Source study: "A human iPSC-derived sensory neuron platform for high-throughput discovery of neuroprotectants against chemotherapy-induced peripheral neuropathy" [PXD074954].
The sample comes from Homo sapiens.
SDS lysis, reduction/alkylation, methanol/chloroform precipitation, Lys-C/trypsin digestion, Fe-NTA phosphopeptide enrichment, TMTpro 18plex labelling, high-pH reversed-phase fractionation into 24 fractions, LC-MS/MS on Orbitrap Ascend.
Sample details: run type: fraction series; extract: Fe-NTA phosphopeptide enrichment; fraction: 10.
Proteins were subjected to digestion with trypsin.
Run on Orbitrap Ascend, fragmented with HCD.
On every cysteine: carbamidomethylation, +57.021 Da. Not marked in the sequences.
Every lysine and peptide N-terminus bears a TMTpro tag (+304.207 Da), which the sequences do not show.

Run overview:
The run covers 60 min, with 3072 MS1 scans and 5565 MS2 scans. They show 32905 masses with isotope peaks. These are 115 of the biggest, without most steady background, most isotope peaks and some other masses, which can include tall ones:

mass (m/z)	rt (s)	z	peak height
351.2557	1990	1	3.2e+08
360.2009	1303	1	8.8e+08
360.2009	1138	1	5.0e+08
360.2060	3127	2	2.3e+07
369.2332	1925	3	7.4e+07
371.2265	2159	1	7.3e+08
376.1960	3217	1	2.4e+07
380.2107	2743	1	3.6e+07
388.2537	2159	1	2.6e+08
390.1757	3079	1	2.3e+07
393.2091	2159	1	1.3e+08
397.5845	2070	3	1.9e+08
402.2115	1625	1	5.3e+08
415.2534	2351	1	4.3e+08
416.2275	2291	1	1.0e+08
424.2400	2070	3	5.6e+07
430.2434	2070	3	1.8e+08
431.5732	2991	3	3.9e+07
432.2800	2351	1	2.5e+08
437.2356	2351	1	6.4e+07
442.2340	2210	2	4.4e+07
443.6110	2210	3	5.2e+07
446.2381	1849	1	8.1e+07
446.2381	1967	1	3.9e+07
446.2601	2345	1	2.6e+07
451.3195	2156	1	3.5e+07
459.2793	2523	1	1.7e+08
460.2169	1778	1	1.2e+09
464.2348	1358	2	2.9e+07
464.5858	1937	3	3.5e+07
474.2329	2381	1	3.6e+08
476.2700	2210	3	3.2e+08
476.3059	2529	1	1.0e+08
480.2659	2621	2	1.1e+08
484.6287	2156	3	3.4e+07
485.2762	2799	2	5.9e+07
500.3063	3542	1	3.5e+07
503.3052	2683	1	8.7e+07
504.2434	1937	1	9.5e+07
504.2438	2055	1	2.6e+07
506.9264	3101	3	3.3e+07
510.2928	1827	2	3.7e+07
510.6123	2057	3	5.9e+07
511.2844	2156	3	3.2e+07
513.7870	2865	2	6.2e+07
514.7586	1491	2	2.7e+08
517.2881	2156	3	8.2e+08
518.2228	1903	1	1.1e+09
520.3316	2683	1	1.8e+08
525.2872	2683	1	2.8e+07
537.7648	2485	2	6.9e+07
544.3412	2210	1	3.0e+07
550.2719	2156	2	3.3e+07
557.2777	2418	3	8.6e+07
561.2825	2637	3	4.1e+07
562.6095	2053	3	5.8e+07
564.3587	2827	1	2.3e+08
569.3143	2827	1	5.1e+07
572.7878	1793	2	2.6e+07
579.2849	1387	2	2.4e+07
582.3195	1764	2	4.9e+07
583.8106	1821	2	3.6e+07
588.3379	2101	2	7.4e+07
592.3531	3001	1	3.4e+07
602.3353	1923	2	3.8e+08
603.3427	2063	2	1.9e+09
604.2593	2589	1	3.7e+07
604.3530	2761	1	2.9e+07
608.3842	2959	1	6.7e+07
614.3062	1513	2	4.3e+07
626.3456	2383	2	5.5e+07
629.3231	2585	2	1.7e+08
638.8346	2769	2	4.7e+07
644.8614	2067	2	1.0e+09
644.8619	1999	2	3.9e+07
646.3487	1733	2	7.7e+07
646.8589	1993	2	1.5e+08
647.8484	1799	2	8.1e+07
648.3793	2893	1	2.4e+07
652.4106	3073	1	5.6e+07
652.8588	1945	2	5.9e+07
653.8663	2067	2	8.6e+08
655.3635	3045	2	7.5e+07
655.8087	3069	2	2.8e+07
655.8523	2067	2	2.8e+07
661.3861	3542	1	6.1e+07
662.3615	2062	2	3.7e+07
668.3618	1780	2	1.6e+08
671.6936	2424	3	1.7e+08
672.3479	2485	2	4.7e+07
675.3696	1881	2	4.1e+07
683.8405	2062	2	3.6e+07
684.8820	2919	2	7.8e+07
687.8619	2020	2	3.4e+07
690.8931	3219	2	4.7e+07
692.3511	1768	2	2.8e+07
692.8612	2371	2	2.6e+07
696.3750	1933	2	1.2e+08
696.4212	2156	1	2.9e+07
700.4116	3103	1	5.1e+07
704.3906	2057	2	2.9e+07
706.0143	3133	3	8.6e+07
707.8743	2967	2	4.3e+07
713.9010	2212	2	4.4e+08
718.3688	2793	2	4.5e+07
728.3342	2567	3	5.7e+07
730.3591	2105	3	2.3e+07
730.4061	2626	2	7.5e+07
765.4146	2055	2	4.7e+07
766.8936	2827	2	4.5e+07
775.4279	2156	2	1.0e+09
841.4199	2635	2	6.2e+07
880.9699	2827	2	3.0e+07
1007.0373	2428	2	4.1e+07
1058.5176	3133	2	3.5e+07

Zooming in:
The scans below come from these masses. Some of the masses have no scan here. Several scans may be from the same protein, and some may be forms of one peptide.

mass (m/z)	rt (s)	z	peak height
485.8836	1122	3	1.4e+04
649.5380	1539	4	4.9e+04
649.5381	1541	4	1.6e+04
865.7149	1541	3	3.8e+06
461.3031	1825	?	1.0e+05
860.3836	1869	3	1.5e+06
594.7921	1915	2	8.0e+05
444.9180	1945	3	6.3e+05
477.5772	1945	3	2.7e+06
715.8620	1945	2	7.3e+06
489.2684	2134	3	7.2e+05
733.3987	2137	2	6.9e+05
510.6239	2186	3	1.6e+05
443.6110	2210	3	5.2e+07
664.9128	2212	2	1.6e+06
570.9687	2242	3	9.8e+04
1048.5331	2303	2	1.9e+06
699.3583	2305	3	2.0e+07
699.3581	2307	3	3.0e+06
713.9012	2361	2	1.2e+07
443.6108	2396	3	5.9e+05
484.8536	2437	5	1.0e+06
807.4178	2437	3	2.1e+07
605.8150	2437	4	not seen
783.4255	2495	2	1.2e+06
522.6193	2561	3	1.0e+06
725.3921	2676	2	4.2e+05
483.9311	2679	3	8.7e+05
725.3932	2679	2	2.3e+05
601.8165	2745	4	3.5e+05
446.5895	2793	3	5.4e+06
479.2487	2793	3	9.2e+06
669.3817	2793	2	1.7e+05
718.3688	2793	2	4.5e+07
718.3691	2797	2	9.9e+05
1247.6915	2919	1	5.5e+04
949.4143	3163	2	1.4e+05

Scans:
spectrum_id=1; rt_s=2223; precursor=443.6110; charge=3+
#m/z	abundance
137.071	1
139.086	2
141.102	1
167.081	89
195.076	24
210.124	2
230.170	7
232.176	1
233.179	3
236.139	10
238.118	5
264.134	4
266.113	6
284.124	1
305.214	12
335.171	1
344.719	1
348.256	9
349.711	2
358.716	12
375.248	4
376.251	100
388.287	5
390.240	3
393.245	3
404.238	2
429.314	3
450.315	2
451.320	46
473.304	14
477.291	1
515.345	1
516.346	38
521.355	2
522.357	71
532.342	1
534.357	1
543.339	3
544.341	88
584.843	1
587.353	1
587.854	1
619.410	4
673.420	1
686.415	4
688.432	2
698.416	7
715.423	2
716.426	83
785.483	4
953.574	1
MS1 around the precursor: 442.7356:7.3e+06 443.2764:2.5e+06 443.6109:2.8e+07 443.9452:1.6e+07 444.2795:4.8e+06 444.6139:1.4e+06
Assignment: APAPS(-h2o)PAK (highly likely, 90%)
From: Paralemmin-1 (PALM, O75781)
Fragment matches: PS(-h2o)-28 internal (139.086) | PS(-h2o) internal (167.081) | APS(-h2o) internal (238.118) | PS(-h2o)P internal (264.134) | tag ion (305.214) | PAPS(-h2o) internal (335.171) | y4^2 (344.719) | a1 (348.256) | b1 (376.251) | y5^2 (393.245) | y1 (451.320) | b2 (473.304) | y7^2 (477.291) | a3 (516.346) | y2 (522.357) | b3 (544.341) | y3 (619.410) | y4 (688.432) | y5 (785.483) | y7 (953.574)

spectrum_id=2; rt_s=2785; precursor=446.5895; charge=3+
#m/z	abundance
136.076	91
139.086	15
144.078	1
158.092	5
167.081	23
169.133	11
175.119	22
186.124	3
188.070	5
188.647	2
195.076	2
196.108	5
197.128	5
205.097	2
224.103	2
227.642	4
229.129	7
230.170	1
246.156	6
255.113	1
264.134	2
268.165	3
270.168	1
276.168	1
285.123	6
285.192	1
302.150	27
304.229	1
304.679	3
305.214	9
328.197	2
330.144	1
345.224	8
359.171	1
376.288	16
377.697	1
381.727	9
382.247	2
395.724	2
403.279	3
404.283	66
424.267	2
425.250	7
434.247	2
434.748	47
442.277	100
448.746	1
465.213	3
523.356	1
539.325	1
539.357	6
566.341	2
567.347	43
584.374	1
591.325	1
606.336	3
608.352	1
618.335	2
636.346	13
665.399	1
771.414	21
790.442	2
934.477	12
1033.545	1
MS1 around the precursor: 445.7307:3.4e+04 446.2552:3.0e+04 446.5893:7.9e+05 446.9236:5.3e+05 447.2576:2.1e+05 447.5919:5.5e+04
Assignment: VYYS(-h2o)PPVAR (highly likely, 90%)
From: Microtubule cross-linking factor 2 (MTCL2, O94964)
Fragment matches: Imm-Y (136.076) | S(-h2o)P-28 internal (139.086) | y1-17 (158.092) | S(-h2o)P internal (167.081) | PV-28 internal (169.133) | y1 (175.119) | PV internal (197.128) | y2-17 (229.129) | y2 (246.156) | S(-h2o)PP internal (264.134) | PVA internal (268.165) | y5^2 (270.168) | y6^2 (304.679) | tag ion (305.214) | y3-17 (328.197) | YS(-h2o)P internal (330.144) | y3 (345.224) | a1 (376.288) | y7-17^2 (377.697) | b1 (404.283) | y4-18 (424.267) | y4-17 (425.250) | y4 (442.277) | y5 (539.325) | a2 (539.357) | b2 (567.347) | y6-17 (591.325) | y6 (608.352) | y7 (771.414) | y8 (934.477)

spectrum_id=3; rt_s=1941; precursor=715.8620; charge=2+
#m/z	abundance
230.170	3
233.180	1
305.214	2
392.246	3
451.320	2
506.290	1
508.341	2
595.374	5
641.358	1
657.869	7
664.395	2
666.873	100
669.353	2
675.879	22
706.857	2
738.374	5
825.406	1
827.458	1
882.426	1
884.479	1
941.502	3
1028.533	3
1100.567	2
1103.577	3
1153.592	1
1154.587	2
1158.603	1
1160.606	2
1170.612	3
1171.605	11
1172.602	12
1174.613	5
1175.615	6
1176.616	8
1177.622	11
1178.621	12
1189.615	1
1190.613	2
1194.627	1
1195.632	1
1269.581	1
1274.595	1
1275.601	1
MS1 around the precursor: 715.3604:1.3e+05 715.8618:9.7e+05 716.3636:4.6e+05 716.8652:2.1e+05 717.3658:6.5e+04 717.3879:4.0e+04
Assignment: SGGYS(ph)SGK (almost certain, 99%)
From: Protein disulfide-isomerase A6 (PDIA6, Q15084)
Fragment matches: tag ion (305.214) | b1 (392.246) | y1 (451.320) | b3 (506.290) | y2 (508.341) | y3 (595.374) | a4 (641.358) | y4-98 (664.395) | precursor-98^2 (666.873) | b4 (669.353) | precursor-18^2 (706.857) | b5-98 (738.374) | b6-98 (825.406) | y5-98 (827.458) | b7-98 (882.426) | y6-98 (884.479) | y7-98 (941.502)

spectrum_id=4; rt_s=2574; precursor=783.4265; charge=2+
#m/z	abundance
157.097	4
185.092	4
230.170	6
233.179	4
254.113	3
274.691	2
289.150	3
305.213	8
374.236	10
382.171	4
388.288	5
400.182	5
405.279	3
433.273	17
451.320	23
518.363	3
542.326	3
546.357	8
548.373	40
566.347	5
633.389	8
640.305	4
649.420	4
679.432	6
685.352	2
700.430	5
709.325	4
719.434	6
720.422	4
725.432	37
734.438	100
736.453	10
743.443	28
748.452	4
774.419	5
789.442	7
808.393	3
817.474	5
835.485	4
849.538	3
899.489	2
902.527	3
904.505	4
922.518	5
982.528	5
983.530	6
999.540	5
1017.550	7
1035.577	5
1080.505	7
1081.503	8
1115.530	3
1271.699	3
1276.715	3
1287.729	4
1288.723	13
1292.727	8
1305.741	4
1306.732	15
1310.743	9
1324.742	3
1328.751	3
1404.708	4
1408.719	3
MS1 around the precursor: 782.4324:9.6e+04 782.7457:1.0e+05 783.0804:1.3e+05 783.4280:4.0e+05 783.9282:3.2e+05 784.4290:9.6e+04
Assignment: QISSS(ph)LDK (almost certain, 98%)
From: Microtubule cross-linking factor 2 (MTCL2, O94964)
Fragment matches: tag ion (305.213) | a1 (405.279) | b1 (433.273) | y1 (451.320) | a2 (518.363) | b2 (546.357) | y2 (566.347) | b3 (633.389) | y3 (679.432) | b4 (720.422) | precursor-98^2 (734.438) | y4-98 (748.452) | precursor-18^2 (774.419) | b5-98 (789.442) | y5-98 (835.485) | b6-98 (902.527) | y6-98 (922.518) | b7-98 (1017.550) | b7 (1115.530)

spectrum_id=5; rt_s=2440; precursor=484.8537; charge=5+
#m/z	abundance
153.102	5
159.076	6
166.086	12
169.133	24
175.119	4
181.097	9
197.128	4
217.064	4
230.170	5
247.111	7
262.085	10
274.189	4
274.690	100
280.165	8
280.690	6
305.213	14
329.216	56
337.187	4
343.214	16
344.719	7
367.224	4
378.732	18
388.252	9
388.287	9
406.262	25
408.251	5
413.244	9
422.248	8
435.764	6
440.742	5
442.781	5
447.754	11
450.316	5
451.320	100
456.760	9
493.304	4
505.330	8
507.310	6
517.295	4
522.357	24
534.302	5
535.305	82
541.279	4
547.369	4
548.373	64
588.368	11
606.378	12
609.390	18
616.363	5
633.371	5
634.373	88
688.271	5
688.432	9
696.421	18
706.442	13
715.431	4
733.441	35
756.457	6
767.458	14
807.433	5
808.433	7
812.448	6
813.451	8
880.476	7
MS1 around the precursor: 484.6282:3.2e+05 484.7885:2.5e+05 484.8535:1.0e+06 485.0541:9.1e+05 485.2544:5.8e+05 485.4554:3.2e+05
Assignment: TEVVM(ox)NSQQT(ph)PVGTPK (more likely than not, 75%); or TEVVM(ox)NSQQTPVGT(ph)PK (less likely, 20%)
The doubt is over which residue is modified.
From: Paralemmin-1 (PALM, O75781)
Fragment matches under the best match: GT internal (159.076) | PV-28 internal (169.133) | PV internal (197.128) | VM(ox) internal (247.111) | M(ox)N internal (262.085) | y2^2 (274.690) | tag ion (305.213) | y4-18^2 (344.719) | b1 (406.262) | y6-18^2 (442.781) | y1 (451.320) | y7-98^2 (493.304) | a2 (507.310) | b2-18 (517.295) | b2 (535.305) | y2 (548.373) | a3 (606.378) | b3-18 (616.363) | b3 (634.373) | y4-18 (688.432) | y4 (706.442) | b4-18 (715.431) | b4 (733.441) | b5 (880.476)

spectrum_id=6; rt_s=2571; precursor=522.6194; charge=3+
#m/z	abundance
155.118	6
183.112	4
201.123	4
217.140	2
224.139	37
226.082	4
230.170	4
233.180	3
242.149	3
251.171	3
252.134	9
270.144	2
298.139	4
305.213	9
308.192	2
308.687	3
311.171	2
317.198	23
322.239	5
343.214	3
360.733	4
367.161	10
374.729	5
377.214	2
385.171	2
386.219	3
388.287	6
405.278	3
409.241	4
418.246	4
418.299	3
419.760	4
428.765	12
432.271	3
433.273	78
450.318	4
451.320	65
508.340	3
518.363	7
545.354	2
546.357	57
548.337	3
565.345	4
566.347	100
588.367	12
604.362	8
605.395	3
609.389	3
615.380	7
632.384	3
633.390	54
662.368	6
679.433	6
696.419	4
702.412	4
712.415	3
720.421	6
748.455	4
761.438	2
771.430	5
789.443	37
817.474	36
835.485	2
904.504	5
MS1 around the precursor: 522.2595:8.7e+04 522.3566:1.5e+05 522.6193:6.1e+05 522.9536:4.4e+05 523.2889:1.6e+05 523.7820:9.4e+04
Same neutral mass as scan 4, in a different charge state and at about the same time. The peaks in common include that scan's b1, b2, b3, b4, y1, y2 and y3.
Assignment: QISSS(ph)LDK (almost certain, 98%)
From: Microtubule cross-linking factor 2 (MTCL2, O94964)
Fragment matches: IS-18 internal (183.112) | IS internal (201.123) | tag ion (305.213) | y4-98^2 (374.729) | a1 (405.278) | y5-98^2 (418.246) | b1 (433.273) | y1 (451.320) | a2 (518.363) | b2 (546.357) | y2-18 (548.337) | y2 (566.347) | a3 (605.395) | b3-18 (615.380) | b3 (633.390) | y3 (679.433) | b4-18 (702.412) | b4 (720.421) | y4-98 (748.455) | b5-98 (789.443) | y5-98 (835.485)

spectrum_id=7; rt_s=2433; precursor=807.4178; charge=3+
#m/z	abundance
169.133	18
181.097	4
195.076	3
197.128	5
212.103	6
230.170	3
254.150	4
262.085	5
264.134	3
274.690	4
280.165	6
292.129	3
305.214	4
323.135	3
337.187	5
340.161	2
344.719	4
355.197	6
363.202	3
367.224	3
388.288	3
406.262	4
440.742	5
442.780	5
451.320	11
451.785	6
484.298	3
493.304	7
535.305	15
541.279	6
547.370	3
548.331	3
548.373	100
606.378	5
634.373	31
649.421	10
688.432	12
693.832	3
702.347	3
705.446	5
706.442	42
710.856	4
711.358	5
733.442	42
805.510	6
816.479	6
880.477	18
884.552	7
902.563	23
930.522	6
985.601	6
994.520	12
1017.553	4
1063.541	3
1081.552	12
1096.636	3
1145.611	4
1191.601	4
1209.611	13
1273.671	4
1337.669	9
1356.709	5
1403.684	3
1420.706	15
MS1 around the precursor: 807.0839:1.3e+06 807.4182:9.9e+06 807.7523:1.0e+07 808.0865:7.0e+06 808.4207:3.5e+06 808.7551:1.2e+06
Assignment: TEVVM(ox)NSQQT(ph)PVGTPK (almost certain, 99%)
From: Paralemmin-1 (PALM, O75781)
Fragment matches: PV-28 internal (169.133) | PV internal (197.128) | PVG internal (254.150) | M(ox)N internal (262.085) | y2^2 (274.690) | tag ion (305.214) | y4-18^2 (344.719) | PVGT internal (355.197) | b1 (406.262) | y6-18^2 (442.780) | y1 (451.320) | y6^2 (451.785) | y7-98^2 (493.304) | b2 (535.305) | y2 (548.373) | a3 (606.378) | b3 (634.373) | y3 (649.421) | y4-18 (688.432) | a4 (705.446) | y4 (706.442) | b4 (733.442) | y5 (805.510) | b5-64 (816.479) | b5 (880.477) | y6-18 (884.552) | y6 (902.563) | b6-64 (930.522) | y7-98 (985.601) | b6 (994.520) | b7-64 (1017.553) | b7-18 (1063.541) | b7 (1081.552) | b8-64 (1145.611) | b8-18 (1191.601) | b8 (1209.611) | b9-64 (1273.671) | b9 (1337.669) | b10-98 (1420.706)

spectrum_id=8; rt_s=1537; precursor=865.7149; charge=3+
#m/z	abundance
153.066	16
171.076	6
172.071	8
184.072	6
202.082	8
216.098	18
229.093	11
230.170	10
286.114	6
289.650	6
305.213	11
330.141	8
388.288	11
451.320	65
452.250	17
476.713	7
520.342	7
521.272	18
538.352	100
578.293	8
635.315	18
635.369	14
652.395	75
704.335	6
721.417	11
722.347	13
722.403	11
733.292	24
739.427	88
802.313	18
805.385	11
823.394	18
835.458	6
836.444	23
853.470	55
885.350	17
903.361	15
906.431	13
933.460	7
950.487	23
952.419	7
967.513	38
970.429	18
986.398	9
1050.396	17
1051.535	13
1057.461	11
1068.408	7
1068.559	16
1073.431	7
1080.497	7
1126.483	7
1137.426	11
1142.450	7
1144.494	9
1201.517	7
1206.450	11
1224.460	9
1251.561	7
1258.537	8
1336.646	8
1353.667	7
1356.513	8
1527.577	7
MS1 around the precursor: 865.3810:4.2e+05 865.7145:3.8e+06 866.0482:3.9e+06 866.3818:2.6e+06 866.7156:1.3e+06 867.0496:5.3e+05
Assignment: M(ox)S(ph)GGSTM(ox)SSGGGNTNNSNSK (almost certain, 99%)
From: LIM domain-binding protein 1 (LDB1, Q86U70)
Fragment matches: GN internal (172.071) | NS-18 internal (184.072) | NS internal (202.082) | NT internal (216.098) | NN internal (229.093) | GGGN internal (286.114) | tag ion (305.213) | NTN internal (330.141) | y1 (451.320) | b1 (452.250) | y2-18 (520.342) | b2-98 (521.272) | y2 (538.352) | b3-98 (578.293) | b4-98 (635.315) | y3-17 (635.369) | y3 (652.395) | y4-18 (721.417) | b5-98 (722.347) | y4-17 (722.403) | b4 (733.292) | y4 (739.427) | b5-18 (802.313) | b6-98 (823.394) | y5-18 (835.458) | y5-17 (836.444) | y5 (853.470) | b6-18 (903.361) | y6-17 (950.487) | y6 (967.513) | b7-98 (970.429) | b7-18 (1050.396) | y7-17 (1051.535) | b8-98 (1057.461) | b7 (1068.408) | y7 (1068.559) | b8-18 (1137.426) | b9-98 (1144.494) | b10-98 (1201.517) | b9-18 (1224.460) | b11-98 (1258.537) | y11-17 (1336.646) | y11 (1353.667) | b11 (1356.513) | b13 (1527.577)

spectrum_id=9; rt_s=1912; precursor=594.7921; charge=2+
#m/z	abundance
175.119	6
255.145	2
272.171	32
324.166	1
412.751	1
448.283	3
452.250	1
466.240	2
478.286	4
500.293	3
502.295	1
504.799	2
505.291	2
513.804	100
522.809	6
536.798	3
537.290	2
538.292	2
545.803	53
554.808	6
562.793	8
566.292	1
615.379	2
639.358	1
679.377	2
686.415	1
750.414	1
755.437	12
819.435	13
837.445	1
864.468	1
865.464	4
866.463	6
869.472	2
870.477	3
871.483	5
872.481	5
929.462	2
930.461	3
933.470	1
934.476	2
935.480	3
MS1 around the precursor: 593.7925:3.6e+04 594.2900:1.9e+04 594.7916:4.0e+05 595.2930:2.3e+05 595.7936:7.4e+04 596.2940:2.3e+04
Assignment: M(ox)NLAS(ph)PR (almost certain, 99%)
From: Serine/arginine repetitive matrix protein 2 (SRRM2, Q9UQ35)
Fragment matches: y1 (175.119) | y2-17 (255.145) | y2 (272.171) | b1 (452.250) | b2-64 (502.295) | a2 (538.292) | precursor-98^2 (545.803) | precursor-64^2 (562.793) | b2 (566.292) | b3-64 (615.379) | y6-98 (639.358) | b3 (679.377) | b4-64 (686.415) | b4 (750.414) | b5-98 (819.435)

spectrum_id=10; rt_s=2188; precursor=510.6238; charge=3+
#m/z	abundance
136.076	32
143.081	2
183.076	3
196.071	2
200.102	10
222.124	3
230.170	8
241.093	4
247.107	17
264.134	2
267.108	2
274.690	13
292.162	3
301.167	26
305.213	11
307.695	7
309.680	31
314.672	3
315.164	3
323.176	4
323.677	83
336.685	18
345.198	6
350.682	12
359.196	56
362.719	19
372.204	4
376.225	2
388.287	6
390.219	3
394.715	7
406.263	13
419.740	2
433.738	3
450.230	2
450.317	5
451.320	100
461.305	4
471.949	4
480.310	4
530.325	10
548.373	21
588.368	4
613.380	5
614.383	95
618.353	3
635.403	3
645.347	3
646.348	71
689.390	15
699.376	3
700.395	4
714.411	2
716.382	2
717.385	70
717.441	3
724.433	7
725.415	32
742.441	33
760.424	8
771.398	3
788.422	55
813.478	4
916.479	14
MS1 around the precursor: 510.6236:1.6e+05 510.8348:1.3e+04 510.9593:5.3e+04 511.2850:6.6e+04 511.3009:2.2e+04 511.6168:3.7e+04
Assignment: TGS(-h2o)NAAQYK (highly likely, 85%)
From: Actin filament-associated protein 1 (AFAP1, Q8N556)
Fragment matches: Imm-Y (136.076) | AA internal (143.081) | AQ internal (200.102) | GS(-h2o)N internal (241.093) | tag ion (305.213) | y2^2 (307.695) | b1 (406.263) | y1 (451.320) | y2 (614.383) | a4 (618.353) | b4 (646.348) | a5 (689.390) | b5-18 (699.376) | b5 (717.385) | y3-18 (724.433) | y3-17 (725.415) | y3 (742.441) | a6 (760.424) | b6-17 (771.398) | b6 (788.422) | y4 (813.478) | b7 (916.479)

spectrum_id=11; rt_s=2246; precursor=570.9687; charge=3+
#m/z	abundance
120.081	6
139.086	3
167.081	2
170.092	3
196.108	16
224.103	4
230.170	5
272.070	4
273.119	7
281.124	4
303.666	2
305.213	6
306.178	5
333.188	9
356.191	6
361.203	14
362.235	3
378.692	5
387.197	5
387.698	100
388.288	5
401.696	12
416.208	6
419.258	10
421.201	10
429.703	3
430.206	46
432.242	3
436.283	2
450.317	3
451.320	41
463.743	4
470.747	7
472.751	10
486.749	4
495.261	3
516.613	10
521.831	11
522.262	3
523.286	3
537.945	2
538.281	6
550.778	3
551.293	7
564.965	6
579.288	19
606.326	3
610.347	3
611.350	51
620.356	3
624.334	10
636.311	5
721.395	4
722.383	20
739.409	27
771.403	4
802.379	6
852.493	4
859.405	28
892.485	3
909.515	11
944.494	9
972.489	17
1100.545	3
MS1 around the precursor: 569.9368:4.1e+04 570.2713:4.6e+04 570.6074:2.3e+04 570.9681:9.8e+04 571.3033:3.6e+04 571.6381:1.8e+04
Assignment: GGCGS(-h2o)PGLQCK (highly likely, 90%)
From: Inactive tyrosine-protein kinase PRAG1 (PRAG1, Q86YV5)
Fragment matches: S(-h2o)P-28 internal (139.086) | S(-h2o)P internal (167.081) | GS(-h2o)P internal (224.103) | GS(-h2o)PG internal (281.124) | tag ion (305.213) | y2^2 (306.178) | b1 (362.235) | b2 (419.258) | y1 (451.320) | a3 (551.293) | precursor-18^3 (564.965) | b3 (579.288) | y2 (611.350) | b4 (636.311) | y3-18 (721.395) | y3-17 (722.383) | y3 (739.409) | b6 (802.379) | y4 (852.493) | b7 (859.405) | y5-17 (892.485) | y5 (909.515) | a8 (944.494) | b8 (972.489) | b9 (1100.545)

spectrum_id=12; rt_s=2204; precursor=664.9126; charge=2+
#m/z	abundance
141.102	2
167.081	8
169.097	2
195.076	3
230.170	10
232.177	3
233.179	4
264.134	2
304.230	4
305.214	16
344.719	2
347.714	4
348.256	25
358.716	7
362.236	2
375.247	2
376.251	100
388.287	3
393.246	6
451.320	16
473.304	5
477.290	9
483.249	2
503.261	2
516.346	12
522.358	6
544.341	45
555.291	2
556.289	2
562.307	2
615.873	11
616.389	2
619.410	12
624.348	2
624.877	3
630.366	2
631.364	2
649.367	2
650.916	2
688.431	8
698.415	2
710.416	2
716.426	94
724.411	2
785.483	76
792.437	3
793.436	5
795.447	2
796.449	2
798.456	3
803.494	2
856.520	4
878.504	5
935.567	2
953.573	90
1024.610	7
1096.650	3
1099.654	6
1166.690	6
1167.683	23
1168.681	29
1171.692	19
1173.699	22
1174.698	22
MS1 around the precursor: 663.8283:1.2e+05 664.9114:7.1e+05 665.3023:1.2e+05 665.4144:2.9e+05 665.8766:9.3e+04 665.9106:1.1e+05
The same neutral mass as scan 1, in a different charge state and at about the same time. Shared peaks include scan 1's y2, y3, y4, y4^2, y5, y5^2, y7 and y7^2.
Assignment: APAPS(-h2o)PAK (highly likely, 90%)
From: Paralemmin-1 (PALM, O75781)
Fragment matches: PA-28 internal (141.102) | PS(-h2o) internal (167.081) | PA internal (169.097) | PS(-h2o)P internal (264.134) | tag ion (305.214) | y4^2 (344.719) | a1 (348.256) | b1 (376.251) | y5^2 (393.246) | y1 (451.320) | b2 (473.304) | y7^2 (477.290) | PAPS(-h2o)PA internal (503.261) | a3 (516.346) | y2 (522.358) | b3 (544.341) | y3 (619.410) | y4 (688.431) | b5 (710.416) | y5 (785.483) | y6 (856.520) | b7 (878.504) | y7-18 (935.567) | y7 (953.573)

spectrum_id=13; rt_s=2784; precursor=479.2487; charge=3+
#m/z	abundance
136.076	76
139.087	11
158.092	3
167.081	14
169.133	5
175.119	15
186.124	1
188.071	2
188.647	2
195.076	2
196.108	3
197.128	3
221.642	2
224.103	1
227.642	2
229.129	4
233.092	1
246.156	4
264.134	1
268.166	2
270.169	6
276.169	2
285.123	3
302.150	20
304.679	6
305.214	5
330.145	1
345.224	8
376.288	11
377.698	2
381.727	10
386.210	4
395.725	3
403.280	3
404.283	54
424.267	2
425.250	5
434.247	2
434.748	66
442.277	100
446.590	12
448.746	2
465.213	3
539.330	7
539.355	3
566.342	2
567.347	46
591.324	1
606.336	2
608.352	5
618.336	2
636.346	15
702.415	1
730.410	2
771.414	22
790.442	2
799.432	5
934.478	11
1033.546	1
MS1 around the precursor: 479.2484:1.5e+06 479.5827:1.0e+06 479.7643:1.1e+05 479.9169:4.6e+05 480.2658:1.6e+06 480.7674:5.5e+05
Against scan 2, the neutral mass is about 97.98 Da heavier. Recurring here: scan 2's b1, b2, y1, y2, y3, y4, y5 and y5^2.
Assignment: VYYS(ph)PPVAR (almost certain, 99%)
From: Microtubule cross-linking factor 2 (MTCL2, O94964)
Fragment matches: Imm-Y (136.076) | y1-17 (158.092) | PV-28 internal (169.133) | y1 (175.119) | PV internal (197.128) | y4^2 (221.642) | y2-17 (229.129) | y2 (246.156) | PVA internal (268.166) | y5^2 (270.169) | y6-98^2 (304.679) | tag ion (305.214) | y3 (345.224) | a1 (376.288) | y7-98^2 (386.210) | b1 (404.283) | y4-18 (424.267) | y4-17 (425.250) | y4 (442.277) | precursor-98^3 (446.590) | y5 (539.330) | a2 (539.355) | b2 (567.347) | y6-98 (608.352) | a3 (702.415) | b3 (730.410) | y7-98 (771.414) | b4-98 (799.432) | y8-98 (934.478)

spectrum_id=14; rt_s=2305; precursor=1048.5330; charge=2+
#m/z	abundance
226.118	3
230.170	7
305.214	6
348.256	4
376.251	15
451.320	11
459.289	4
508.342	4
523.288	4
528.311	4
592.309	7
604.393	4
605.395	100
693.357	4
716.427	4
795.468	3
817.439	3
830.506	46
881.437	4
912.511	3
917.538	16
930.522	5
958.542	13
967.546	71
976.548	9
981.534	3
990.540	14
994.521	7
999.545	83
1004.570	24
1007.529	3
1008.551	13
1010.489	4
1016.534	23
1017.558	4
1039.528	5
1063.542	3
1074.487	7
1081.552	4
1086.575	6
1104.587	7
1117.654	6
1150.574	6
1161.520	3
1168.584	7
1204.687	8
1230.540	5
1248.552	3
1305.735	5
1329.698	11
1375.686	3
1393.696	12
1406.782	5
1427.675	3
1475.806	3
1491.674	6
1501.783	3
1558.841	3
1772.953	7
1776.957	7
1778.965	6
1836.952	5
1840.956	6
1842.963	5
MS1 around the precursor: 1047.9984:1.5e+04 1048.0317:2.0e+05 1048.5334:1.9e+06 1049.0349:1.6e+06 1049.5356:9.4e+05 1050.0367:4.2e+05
Assignment: AM(ox)S(ph)TTSISSPQPGK (almost certain, 98%)
From: Drebrin-like protein (DBNL, Q9UJU6)
Fragment matches: PQ internal (226.118) | tag ion (305.214) | a1 (348.256) | b1 (376.251) | y1 (451.320) | b2-64 (459.289) | y2 (508.342) | b2 (523.288) | b3-98 (592.309) | y3 (605.395) | b4-98 (693.357) | y4-17 (716.427) | y5 (830.506) | b6-98 (881.437) | y6 (917.538) | b7-98 (994.521) | precursor-98^2 (999.545) | y7 (1004.570) | precursor-64^2 (1016.534) | precursor-18^2 (1039.528) | b7-18 (1074.487) | b8-98 (1081.552) | y8 (1117.654) | b8-18 (1161.520) | b9-98 (1168.584) | y9 (1204.687) | b9-18 (1248.552) | y10 (1305.735) | b11-98 (1393.696) | y11 (1406.782) | b11-64 (1427.675) | y12-98 (1475.806) | b11 (1491.674)

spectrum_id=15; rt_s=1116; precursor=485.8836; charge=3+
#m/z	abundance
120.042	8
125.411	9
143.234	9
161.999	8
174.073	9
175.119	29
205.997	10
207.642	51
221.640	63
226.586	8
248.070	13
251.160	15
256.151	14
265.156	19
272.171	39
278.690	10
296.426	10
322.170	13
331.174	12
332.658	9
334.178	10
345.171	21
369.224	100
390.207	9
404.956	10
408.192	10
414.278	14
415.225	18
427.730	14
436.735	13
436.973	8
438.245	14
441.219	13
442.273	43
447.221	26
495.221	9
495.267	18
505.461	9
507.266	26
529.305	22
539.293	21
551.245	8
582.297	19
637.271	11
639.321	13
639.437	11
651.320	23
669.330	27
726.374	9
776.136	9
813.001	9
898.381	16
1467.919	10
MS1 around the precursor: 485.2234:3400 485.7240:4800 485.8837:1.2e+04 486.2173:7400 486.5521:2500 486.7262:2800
Assignment: HSCSGSS(ph)PPR (highly likely, 95%)
From: Serine/arginine repetitive matrix protein 2 (SRRM2, Q9UQ35)
Fragment matches: y1 (175.119) | b1^2 (221.640) | SC internal (248.070) | b2-18^2 (256.151) | b2^2 (265.156) | y2 (272.171) | b3^2 (345.171) | y3 (369.224) | b5-18^2 (408.192) | a1 (414.278) | y4-98 (438.245) | b1 (442.273) | b7-98^2 (495.221) | b2 (529.305) | y6-98 (582.297) | y7-98 (669.330)

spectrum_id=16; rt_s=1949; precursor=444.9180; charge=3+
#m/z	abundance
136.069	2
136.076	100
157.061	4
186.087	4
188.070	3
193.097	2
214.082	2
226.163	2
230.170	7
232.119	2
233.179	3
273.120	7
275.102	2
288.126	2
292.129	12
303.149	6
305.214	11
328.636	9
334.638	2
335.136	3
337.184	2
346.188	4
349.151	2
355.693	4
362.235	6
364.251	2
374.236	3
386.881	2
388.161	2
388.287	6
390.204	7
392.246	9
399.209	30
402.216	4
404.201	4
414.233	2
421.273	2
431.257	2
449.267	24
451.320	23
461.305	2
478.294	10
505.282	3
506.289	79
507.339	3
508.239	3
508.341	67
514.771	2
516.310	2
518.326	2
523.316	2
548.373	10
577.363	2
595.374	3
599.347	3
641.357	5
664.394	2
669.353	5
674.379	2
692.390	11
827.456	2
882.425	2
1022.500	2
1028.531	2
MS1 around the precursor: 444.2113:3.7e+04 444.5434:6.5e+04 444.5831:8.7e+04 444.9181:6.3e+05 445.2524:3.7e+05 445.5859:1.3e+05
Relative to scan 3, the neutral mass is about 97.98 Da lighter. Shared peaks include that scan's b1, b3, b4, y1, y2 and y3.
Assignment: SGGYS(-h2o)SGK (highly likely, 85%); or SGGYSS(-h2o)GK (less likely, 5%)
The doubt is over which residue is modified.
From: Protein disulfide-isomerase A6 (PDIA6, Q15084)
Fragment matches under the best match: Imm-Y (136.076) | S(-h2o)S internal (157.061) | S(-h2o)SG internal (214.082) | y1^2 (226.163) | tag ion (305.214) | a1 (364.251) | b1 (392.246) | y5^2 (414.233) | a2 (421.273) | b2-18 (431.257) | b2 (449.267) | y1 (451.320) | a3 (478.294) | b3 (506.289) | y2 (508.341) | y3-18 (577.363) | y3 (595.374) | a4 (641.357) | y4 (664.394) | b4 (669.353) | y5 (827.456) | b7 (882.425)

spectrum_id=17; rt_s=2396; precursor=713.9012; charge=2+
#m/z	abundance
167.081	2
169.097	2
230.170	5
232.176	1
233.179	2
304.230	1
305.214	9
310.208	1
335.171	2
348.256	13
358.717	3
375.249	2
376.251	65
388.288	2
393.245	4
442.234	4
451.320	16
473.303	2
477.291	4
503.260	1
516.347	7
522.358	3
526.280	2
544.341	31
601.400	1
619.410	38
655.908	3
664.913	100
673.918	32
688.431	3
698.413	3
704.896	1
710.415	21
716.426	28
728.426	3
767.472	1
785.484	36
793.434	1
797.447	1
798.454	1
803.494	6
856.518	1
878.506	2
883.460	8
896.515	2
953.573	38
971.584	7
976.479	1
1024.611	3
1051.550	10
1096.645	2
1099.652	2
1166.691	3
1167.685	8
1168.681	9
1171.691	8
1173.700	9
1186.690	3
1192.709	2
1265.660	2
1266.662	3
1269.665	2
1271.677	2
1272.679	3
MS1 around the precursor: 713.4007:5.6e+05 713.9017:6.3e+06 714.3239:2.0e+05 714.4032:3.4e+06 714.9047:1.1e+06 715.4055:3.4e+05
Compared with scan 1, this peptide measures about 97.98 Da heavier. The peaks in common include scan 1's b1, b2, b3, y1, y2 and y3. Shifted by that mass, divided by the ion's charge: scan 1's y5 to 883.460, y5^2 to 442.234, y7 to 1051.550, y7^2 to 526.280.
Assignment: APAPS(ph)PAK (almost certain, 99%)
From: Paralemmin-1 (PALM, O75781)
Fragment matches: PA internal (169.097) | tag ion (305.214) | a1 (348.256) | b1 (376.251) | y5-98^2 (393.245) | y5^2 (442.234) | y1 (451.320) | b2 (473.303) | y7-98^2 (477.291) | a3 (516.347) | y2 (522.358) | y7^2 (526.280) | b3 (544.341) | y3-18 (601.400) | y3 (619.410) | precursor-98^2 (664.913) | y4-98 (688.431) | precursor-18^2 (704.896) | b5-98 (710.415) | y5-98 (785.484) | y6-98 (856.518) | b7-98 (878.506) | y5 (883.460) | y7-98 (953.573) | b7 (976.479) | y7 (1051.550)

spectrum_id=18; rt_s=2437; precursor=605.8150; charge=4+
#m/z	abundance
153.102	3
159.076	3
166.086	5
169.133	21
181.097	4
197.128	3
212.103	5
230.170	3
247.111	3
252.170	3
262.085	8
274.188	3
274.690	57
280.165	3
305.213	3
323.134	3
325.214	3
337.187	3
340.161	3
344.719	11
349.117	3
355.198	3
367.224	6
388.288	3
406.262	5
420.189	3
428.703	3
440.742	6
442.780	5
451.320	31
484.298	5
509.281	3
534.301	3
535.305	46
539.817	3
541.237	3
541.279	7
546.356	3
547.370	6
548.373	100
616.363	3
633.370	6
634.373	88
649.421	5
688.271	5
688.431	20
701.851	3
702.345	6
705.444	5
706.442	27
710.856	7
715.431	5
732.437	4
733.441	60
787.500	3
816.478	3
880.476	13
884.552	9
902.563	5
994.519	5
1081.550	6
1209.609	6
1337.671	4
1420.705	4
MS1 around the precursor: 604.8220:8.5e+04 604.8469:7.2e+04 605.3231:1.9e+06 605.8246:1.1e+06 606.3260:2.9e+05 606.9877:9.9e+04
The same neutral mass as scan 7, at another charge and at about the same time. Recurring here: that scan's b8, b9, y1, y2, y2^2, y3, y4 and y6.
Assignment: TEVVM(ox)NSQQT(ph)PVGTPK (almost certain, 99%)
From: Paralemmin-1 (PALM, O75781)
Fragment matches: GT internal (159.076) | PV-28 internal (169.133) | PV internal (197.128) | VM(ox) internal (247.111) | M(ox)N internal (262.085) | y2^2 (274.690) | tag ion (305.213) | y3^2 (325.214) | y4-18^2 (344.719) | M(ox)NS internal (349.117) | PVGT internal (355.198) | b1 (406.262) | y6-18^2 (442.780) | y1 (451.320) | b2 (535.305) | y2 (548.373) | b3-18 (616.363) | b3 (634.373) | y3 (649.421) | y4-18 (688.431) | a4 (705.444) | y4 (706.442) | b4-18 (715.431) | b4 (733.441) | y5-18 (787.500) | b5-64 (816.478) | b5 (880.476) | y6-18 (884.552) | y6 (902.563) | b6 (994.519) | b7 (1081.550) | b8 (1209.609) | b9 (1337.671) | b10-98 (1420.705)

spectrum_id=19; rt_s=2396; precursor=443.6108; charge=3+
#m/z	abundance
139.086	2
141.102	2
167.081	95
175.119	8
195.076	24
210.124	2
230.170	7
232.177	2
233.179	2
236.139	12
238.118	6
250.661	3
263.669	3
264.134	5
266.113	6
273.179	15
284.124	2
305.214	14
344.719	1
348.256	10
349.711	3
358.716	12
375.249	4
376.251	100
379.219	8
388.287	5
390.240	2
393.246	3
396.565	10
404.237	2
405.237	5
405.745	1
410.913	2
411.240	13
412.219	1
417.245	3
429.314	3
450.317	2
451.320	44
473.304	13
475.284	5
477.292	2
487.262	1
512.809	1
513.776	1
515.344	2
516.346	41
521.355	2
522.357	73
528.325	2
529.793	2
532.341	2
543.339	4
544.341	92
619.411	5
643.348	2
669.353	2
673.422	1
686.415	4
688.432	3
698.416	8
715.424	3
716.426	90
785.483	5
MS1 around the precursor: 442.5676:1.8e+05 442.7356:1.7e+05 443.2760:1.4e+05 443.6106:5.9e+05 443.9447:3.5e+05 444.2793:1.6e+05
The same neutral mass as scan 12, at another charge, but 3 min later. Recurring here: scan 12's y1, y2, y3, y4, y4^2, y5, y5^2 and y7^2.
Assignment: APAPS(-h2o)PAK (highly likely, 90%)
From: Paralemmin-1 (PALM, O75781)
Fragment matches: PS(-h2o)-28 internal (139.086) | PS(-h2o) internal (167.081) | APS(-h2o) internal (238.118) | PS(-h2o)P internal (264.134) | tag ion (305.214) | y4^2 (344.719) | a1 (348.256) | b1 (376.251) | y5^2 (393.246) | y1 (451.320) | b2 (473.304) | y7^2 (477.292) | a3 (516.346) | y2 (522.357) | b3 (544.341) | y3 (619.411) | y4 (688.432) | y5 (785.483)

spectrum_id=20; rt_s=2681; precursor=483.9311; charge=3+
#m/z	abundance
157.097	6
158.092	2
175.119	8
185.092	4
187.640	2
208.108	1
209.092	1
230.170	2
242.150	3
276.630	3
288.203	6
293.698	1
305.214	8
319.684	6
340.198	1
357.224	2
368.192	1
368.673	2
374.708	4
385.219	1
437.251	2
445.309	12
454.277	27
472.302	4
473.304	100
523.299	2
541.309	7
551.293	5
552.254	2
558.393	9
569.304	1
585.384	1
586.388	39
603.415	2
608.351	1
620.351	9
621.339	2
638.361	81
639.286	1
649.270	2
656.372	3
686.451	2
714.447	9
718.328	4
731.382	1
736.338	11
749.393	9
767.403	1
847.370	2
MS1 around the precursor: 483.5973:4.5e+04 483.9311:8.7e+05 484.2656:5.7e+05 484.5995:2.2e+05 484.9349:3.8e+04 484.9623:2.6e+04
Assignment: PALQPSPS(ph)IR (almost certain, 99%)
From: TBC1 domain family member 10A (TBC1D10A, Q9BXI6)
Fragment matches: PS-28 internal (157.097) | y1-17 (158.092) | y1 (175.119) | PS internal (185.092) | LQ internal (242.150) | y4^2 (276.630) | y2 (288.203) | tag ion (305.214) | y6-98^2 (319.684) | y3-98 (357.224) | y6^2 (368.673) | a2 (445.309) | y4-98 (454.277) | b2 (473.304) | y5-98 (541.309) | y4 (552.254) | a3 (558.393) | b3 (586.388) | y6-98 (638.361) | y5 (639.286) | a4 (686.451) | b4 (714.447) | y6-18 (718.328) | y6 (736.338) | y7-17 (847.370)

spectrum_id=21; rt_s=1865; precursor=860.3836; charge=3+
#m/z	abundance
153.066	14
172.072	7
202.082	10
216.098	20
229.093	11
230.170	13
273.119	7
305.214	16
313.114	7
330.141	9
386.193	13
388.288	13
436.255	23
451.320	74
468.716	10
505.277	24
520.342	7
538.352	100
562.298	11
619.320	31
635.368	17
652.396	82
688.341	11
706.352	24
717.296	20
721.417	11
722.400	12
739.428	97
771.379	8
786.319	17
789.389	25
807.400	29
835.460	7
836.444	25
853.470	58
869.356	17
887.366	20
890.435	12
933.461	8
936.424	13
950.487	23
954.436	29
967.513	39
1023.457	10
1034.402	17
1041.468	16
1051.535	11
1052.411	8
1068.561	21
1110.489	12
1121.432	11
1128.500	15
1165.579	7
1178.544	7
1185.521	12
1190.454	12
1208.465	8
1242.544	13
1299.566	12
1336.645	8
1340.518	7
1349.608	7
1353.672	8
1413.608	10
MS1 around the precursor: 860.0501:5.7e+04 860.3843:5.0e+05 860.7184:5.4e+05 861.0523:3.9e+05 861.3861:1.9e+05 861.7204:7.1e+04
Compared with scan 8, this peptide measures about 15.99 Da lighter. Shared peaks include scan 8's y1, y2, y3, y4, y5, y6, y7 and y11. Moved by the same mass: that scan's b1 to 436.255, b4 to 717.296, b7 to 1052.411, b11 to 1340.518.
Assignment: MS(ph)GGSTM(ox)SSGGGNTNNSNSK (almost certain, 99%)
From: LIM domain-binding protein 1 (LDB1, Q86U70)
Fragment matches: GN internal (172.072) | NS internal (202.082) | NT internal (216.098) | NN internal (229.093) | GNT internal (273.119) | tag ion (305.214) | NTN internal (330.141) | b1 (436.255) | y1 (451.320) | b2-98 (505.277) | y2-18 (520.342) | y2 (538.352) | b3-98 (562.298) | b4-98 (619.320) | y3-17 (635.368) | y3 (652.396) | b5-98 (706.352) | b4 (717.296) | y4-18 (721.417) | y4-17 (722.400) | y4 (739.428) | b5-18 (786.319) | b6-98 (807.400) | y5-18 (835.460) | y5-17 (836.444) | y5 (853.470) | b6-18 (887.366) | y6-17 (950.487) | b7-98 (954.436) | y6 (967.513) | y19-98^2 (1023.457) | b7-18 (1034.402) | b8-98 (1041.468) | y7-17 (1051.535) | b7 (1052.411) | y7 (1068.561) | b8-18 (1121.432) | b9-98 (1128.500) | y8-17 (1165.579) | b10-98 (1185.521) | b9-18 (1208.465) | b11-98 (1242.544) | b12-98 (1299.566) | y11-17 (1336.645) | b11 (1340.518) | y11 (1353.672) | b13-98 (1413.608)

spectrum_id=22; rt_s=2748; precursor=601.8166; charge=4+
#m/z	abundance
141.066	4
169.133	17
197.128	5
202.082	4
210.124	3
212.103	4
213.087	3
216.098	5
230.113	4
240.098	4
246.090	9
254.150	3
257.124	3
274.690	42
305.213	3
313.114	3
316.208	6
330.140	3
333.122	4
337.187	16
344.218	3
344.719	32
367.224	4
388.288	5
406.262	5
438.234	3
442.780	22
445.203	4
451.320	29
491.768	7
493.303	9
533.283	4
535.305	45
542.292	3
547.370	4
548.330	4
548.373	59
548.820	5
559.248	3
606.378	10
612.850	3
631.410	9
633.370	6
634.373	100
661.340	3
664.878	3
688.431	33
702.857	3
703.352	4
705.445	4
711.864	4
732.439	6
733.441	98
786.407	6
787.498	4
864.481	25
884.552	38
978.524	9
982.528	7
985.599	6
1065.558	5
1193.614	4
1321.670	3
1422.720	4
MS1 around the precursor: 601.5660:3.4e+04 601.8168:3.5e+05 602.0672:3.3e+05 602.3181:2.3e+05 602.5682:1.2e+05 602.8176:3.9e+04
Compared with scan 18, this peptide measures about 15.99 Da lighter. Recurring here: that scan's b1, b2, b3, b4, y1, y2 and y2^2. Shifted by that mass: that scan's b5 to 864.481, b6 to 978.524, b7 to 1065.558, b8 to 1193.614, b9 to 1321.670.
Assignment: TEVVMNSQQTPVGT(ph)PK (almost certain, 99%)
From: Paralemmin-1 (PALM, O75781)
Fragment matches: PV-28 internal (169.133) | PV internal (197.128) | NS internal (202.082) | QT-18 internal (212.103) | SQ internal (216.098) | QT internal (230.113) | MN internal (246.090) | PVG internal (254.150) | QQ internal (257.124) | y2^2 (274.690) | tag ion (305.213) | y3-98^2 (316.208) | NSQ internal (330.140) | MNS internal (333.122) | y4-98^2 (344.719) | b1 (406.262) | y6-98^2 (442.780) | SQQT internal (445.203) | y1 (451.320) | y6^2 (491.768) | y7-98^2 (493.303) | y7-18^2 (533.283) | b2 (535.305) | y7^2 (542.292) | y2 (548.373) | a3 (606.378) | y3-98 (631.410) | b3 (634.373) | y9-18^2 (661.340) | y10-98^2 (664.878) | y4-98 (688.431) | a4 (705.445) | b4 (733.441) | y4 (786.407) | y5-98 (787.498) | b5 (864.481) | y6-98 (884.552) | b6 (978.524) | y6 (982.528) | y7-98 (985.599) | b7 (1065.558) | b8 (1193.614) | b9 (1321.670) | b10 (1422.720)

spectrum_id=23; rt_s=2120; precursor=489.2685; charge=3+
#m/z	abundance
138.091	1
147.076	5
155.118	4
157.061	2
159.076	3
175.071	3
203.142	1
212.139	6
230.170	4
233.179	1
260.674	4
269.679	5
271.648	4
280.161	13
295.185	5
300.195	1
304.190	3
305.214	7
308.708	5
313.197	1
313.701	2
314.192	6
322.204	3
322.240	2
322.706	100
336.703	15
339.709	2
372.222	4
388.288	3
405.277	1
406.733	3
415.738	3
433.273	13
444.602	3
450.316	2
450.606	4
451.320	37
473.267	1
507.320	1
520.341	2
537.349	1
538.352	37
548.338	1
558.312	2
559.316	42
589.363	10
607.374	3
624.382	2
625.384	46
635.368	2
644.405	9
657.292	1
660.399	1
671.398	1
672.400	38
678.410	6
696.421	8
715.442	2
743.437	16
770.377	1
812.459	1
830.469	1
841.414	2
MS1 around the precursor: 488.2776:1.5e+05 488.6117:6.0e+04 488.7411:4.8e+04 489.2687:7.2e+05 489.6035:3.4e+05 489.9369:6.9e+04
Assignment: QGS(ph)LASSK (almost certain, 99%)
From: A-kinase anchor protein 11 (AKAP11, Q9UKA4)
Fragment matches: SS-28 internal (147.076) | SS-18 internal (157.061) | AS internal (159.076) | SS internal (175.071) | y2-18^2 (260.674) | y2^2 (269.679) | y3-18^2 (304.190) | tag ion (305.214) | y3^2 (313.197) | y4-18^2 (339.709) | a1 (405.277) | b1 (433.273) | y1 (451.320) | b2-17 (473.267) | y2-18 (520.341) | y2 (538.352) | b3-98 (559.316) | y3-18 (607.374) | y3 (625.384) | b3 (657.292) | b4-98 (672.400) | y4-18 (678.410) | y4 (696.421) | b5-98 (743.437) | b4 (770.377) | b6-98 (830.469) | b5 (841.414)

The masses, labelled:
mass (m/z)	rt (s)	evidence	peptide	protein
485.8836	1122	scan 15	HSCSGSS(ph)PPR	SRRM2
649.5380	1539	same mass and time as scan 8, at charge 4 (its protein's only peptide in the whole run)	M(ox)S(ph)GGSTM(ox)SSGGGNTNNSNSK	LDB1 (rests on one peptide)
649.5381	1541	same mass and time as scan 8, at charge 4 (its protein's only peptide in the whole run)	M(ox)S(ph)GGSTM(ox)SSGGGNTNNSNSK	LDB1 (rests on one peptide)
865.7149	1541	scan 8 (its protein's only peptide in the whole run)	M(ox)S(ph)GGSTM(ox)SSGGGNTNNSNSK	LDB1 (rests on one peptide)
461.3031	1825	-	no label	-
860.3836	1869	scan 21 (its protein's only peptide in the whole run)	MS(ph)GGSTM(ox)SSGGGNTNNSNSK	LDB1 (rests on one peptide)
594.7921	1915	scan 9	M(ox)NLAS(ph)PR	SRRM2
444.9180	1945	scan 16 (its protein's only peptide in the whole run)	SGGYS(-h2o)SGK (site uncertain)	PDIA6 (rests on one peptide)
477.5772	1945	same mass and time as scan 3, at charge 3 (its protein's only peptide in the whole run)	SGGYS(ph)SGK	PDIA6 (rests on one peptide)
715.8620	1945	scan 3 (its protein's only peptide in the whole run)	SGGYS(ph)SGK	PDIA6 (rests on one peptide)
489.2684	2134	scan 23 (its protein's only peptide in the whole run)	QGS(ph)LASSK	AKAP11 (rests on one peptide)
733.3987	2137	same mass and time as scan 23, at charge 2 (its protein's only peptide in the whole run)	QGS(ph)LASSK	AKAP11 (rests on one peptide)
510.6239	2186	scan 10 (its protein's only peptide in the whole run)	TGS(-h2o)NAAQYK	AFAP1 (rests on one peptide)
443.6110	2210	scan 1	APAPS(-h2o)PAK	PALM
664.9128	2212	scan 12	APAPS(-h2o)PAK	PALM
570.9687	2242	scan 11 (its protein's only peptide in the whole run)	GGCGS(-h2o)PGLQCK	PRAG1 (rests on one peptide)
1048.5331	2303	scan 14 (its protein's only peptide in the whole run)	AM(ox)S(ph)TTSISSPQPGK	DBNL (rests on one peptide)
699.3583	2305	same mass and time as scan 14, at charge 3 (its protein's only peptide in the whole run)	AM(ox)S(ph)TTSISSPQPGK	DBNL (rests on one peptide)
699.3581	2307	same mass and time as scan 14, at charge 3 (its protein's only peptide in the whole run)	AM(ox)S(ph)TTSISSPQPGK	DBNL (rests on one peptide)
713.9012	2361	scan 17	APAPS(ph)PAK	PALM
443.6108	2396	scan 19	APAPS(-h2o)PAK	PALM
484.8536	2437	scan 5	TEVVM(ox)NSQQT(ph)PVGTPK (site uncertain)	PALM
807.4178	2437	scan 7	TEVVM(ox)NSQQT(ph)PVGTPK	PALM
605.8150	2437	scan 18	TEVVM(ox)NSQQT(ph)PVGTPK	PALM
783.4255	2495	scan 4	QISSS(ph)LDK	MTCL2
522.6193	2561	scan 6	QISSS(ph)LDK	MTCL2
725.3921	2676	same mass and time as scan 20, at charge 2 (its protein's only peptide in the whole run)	PALQPSPS(ph)IR	TBC1D10A (rests on one peptide)
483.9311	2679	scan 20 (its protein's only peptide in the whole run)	PALQPSPS(ph)IR	TBC1D10A (rests on one peptide)
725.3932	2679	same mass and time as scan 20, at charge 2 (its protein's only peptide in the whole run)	PALQPSPS(ph)IR	TBC1D10A (rests on one peptide)
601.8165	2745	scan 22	TEVVMNSQQTPVGT(ph)PK	PALM
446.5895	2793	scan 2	VYYS(-h2o)PPVAR	MTCL2
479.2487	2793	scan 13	VYYS(ph)PPVAR	MTCL2
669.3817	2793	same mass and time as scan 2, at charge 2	VYYS(-h2o)PPVAR	MTCL2
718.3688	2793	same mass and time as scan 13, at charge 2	VYYS(ph)PPVAR	MTCL2
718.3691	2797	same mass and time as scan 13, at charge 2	VYYS(ph)PPVAR	MTCL2
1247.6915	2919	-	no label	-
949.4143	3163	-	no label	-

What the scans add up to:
- Scans 1, 5, 7, 12, 17, 18, 19 and 22: 2 peptides of Paralemmin-1 (PALM, O75781). These scans cover residues 120-127 and 132-147 of its 387 residues.
- Scans 2, 4, 6 and 13: 2 peptides of Microtubule cross-linking factor 2 (MTCL2, O94964). These scans cover residues 1252-1260 and 1418-1425 of its 1661 residues.
- Scans 9 and 15: 2 peptides of Serine/arginine repetitive matrix protein 2 (SRRM2, Q9UQ35). These scans cover residues 889-898 and 2268-2274 of its 2752 residues.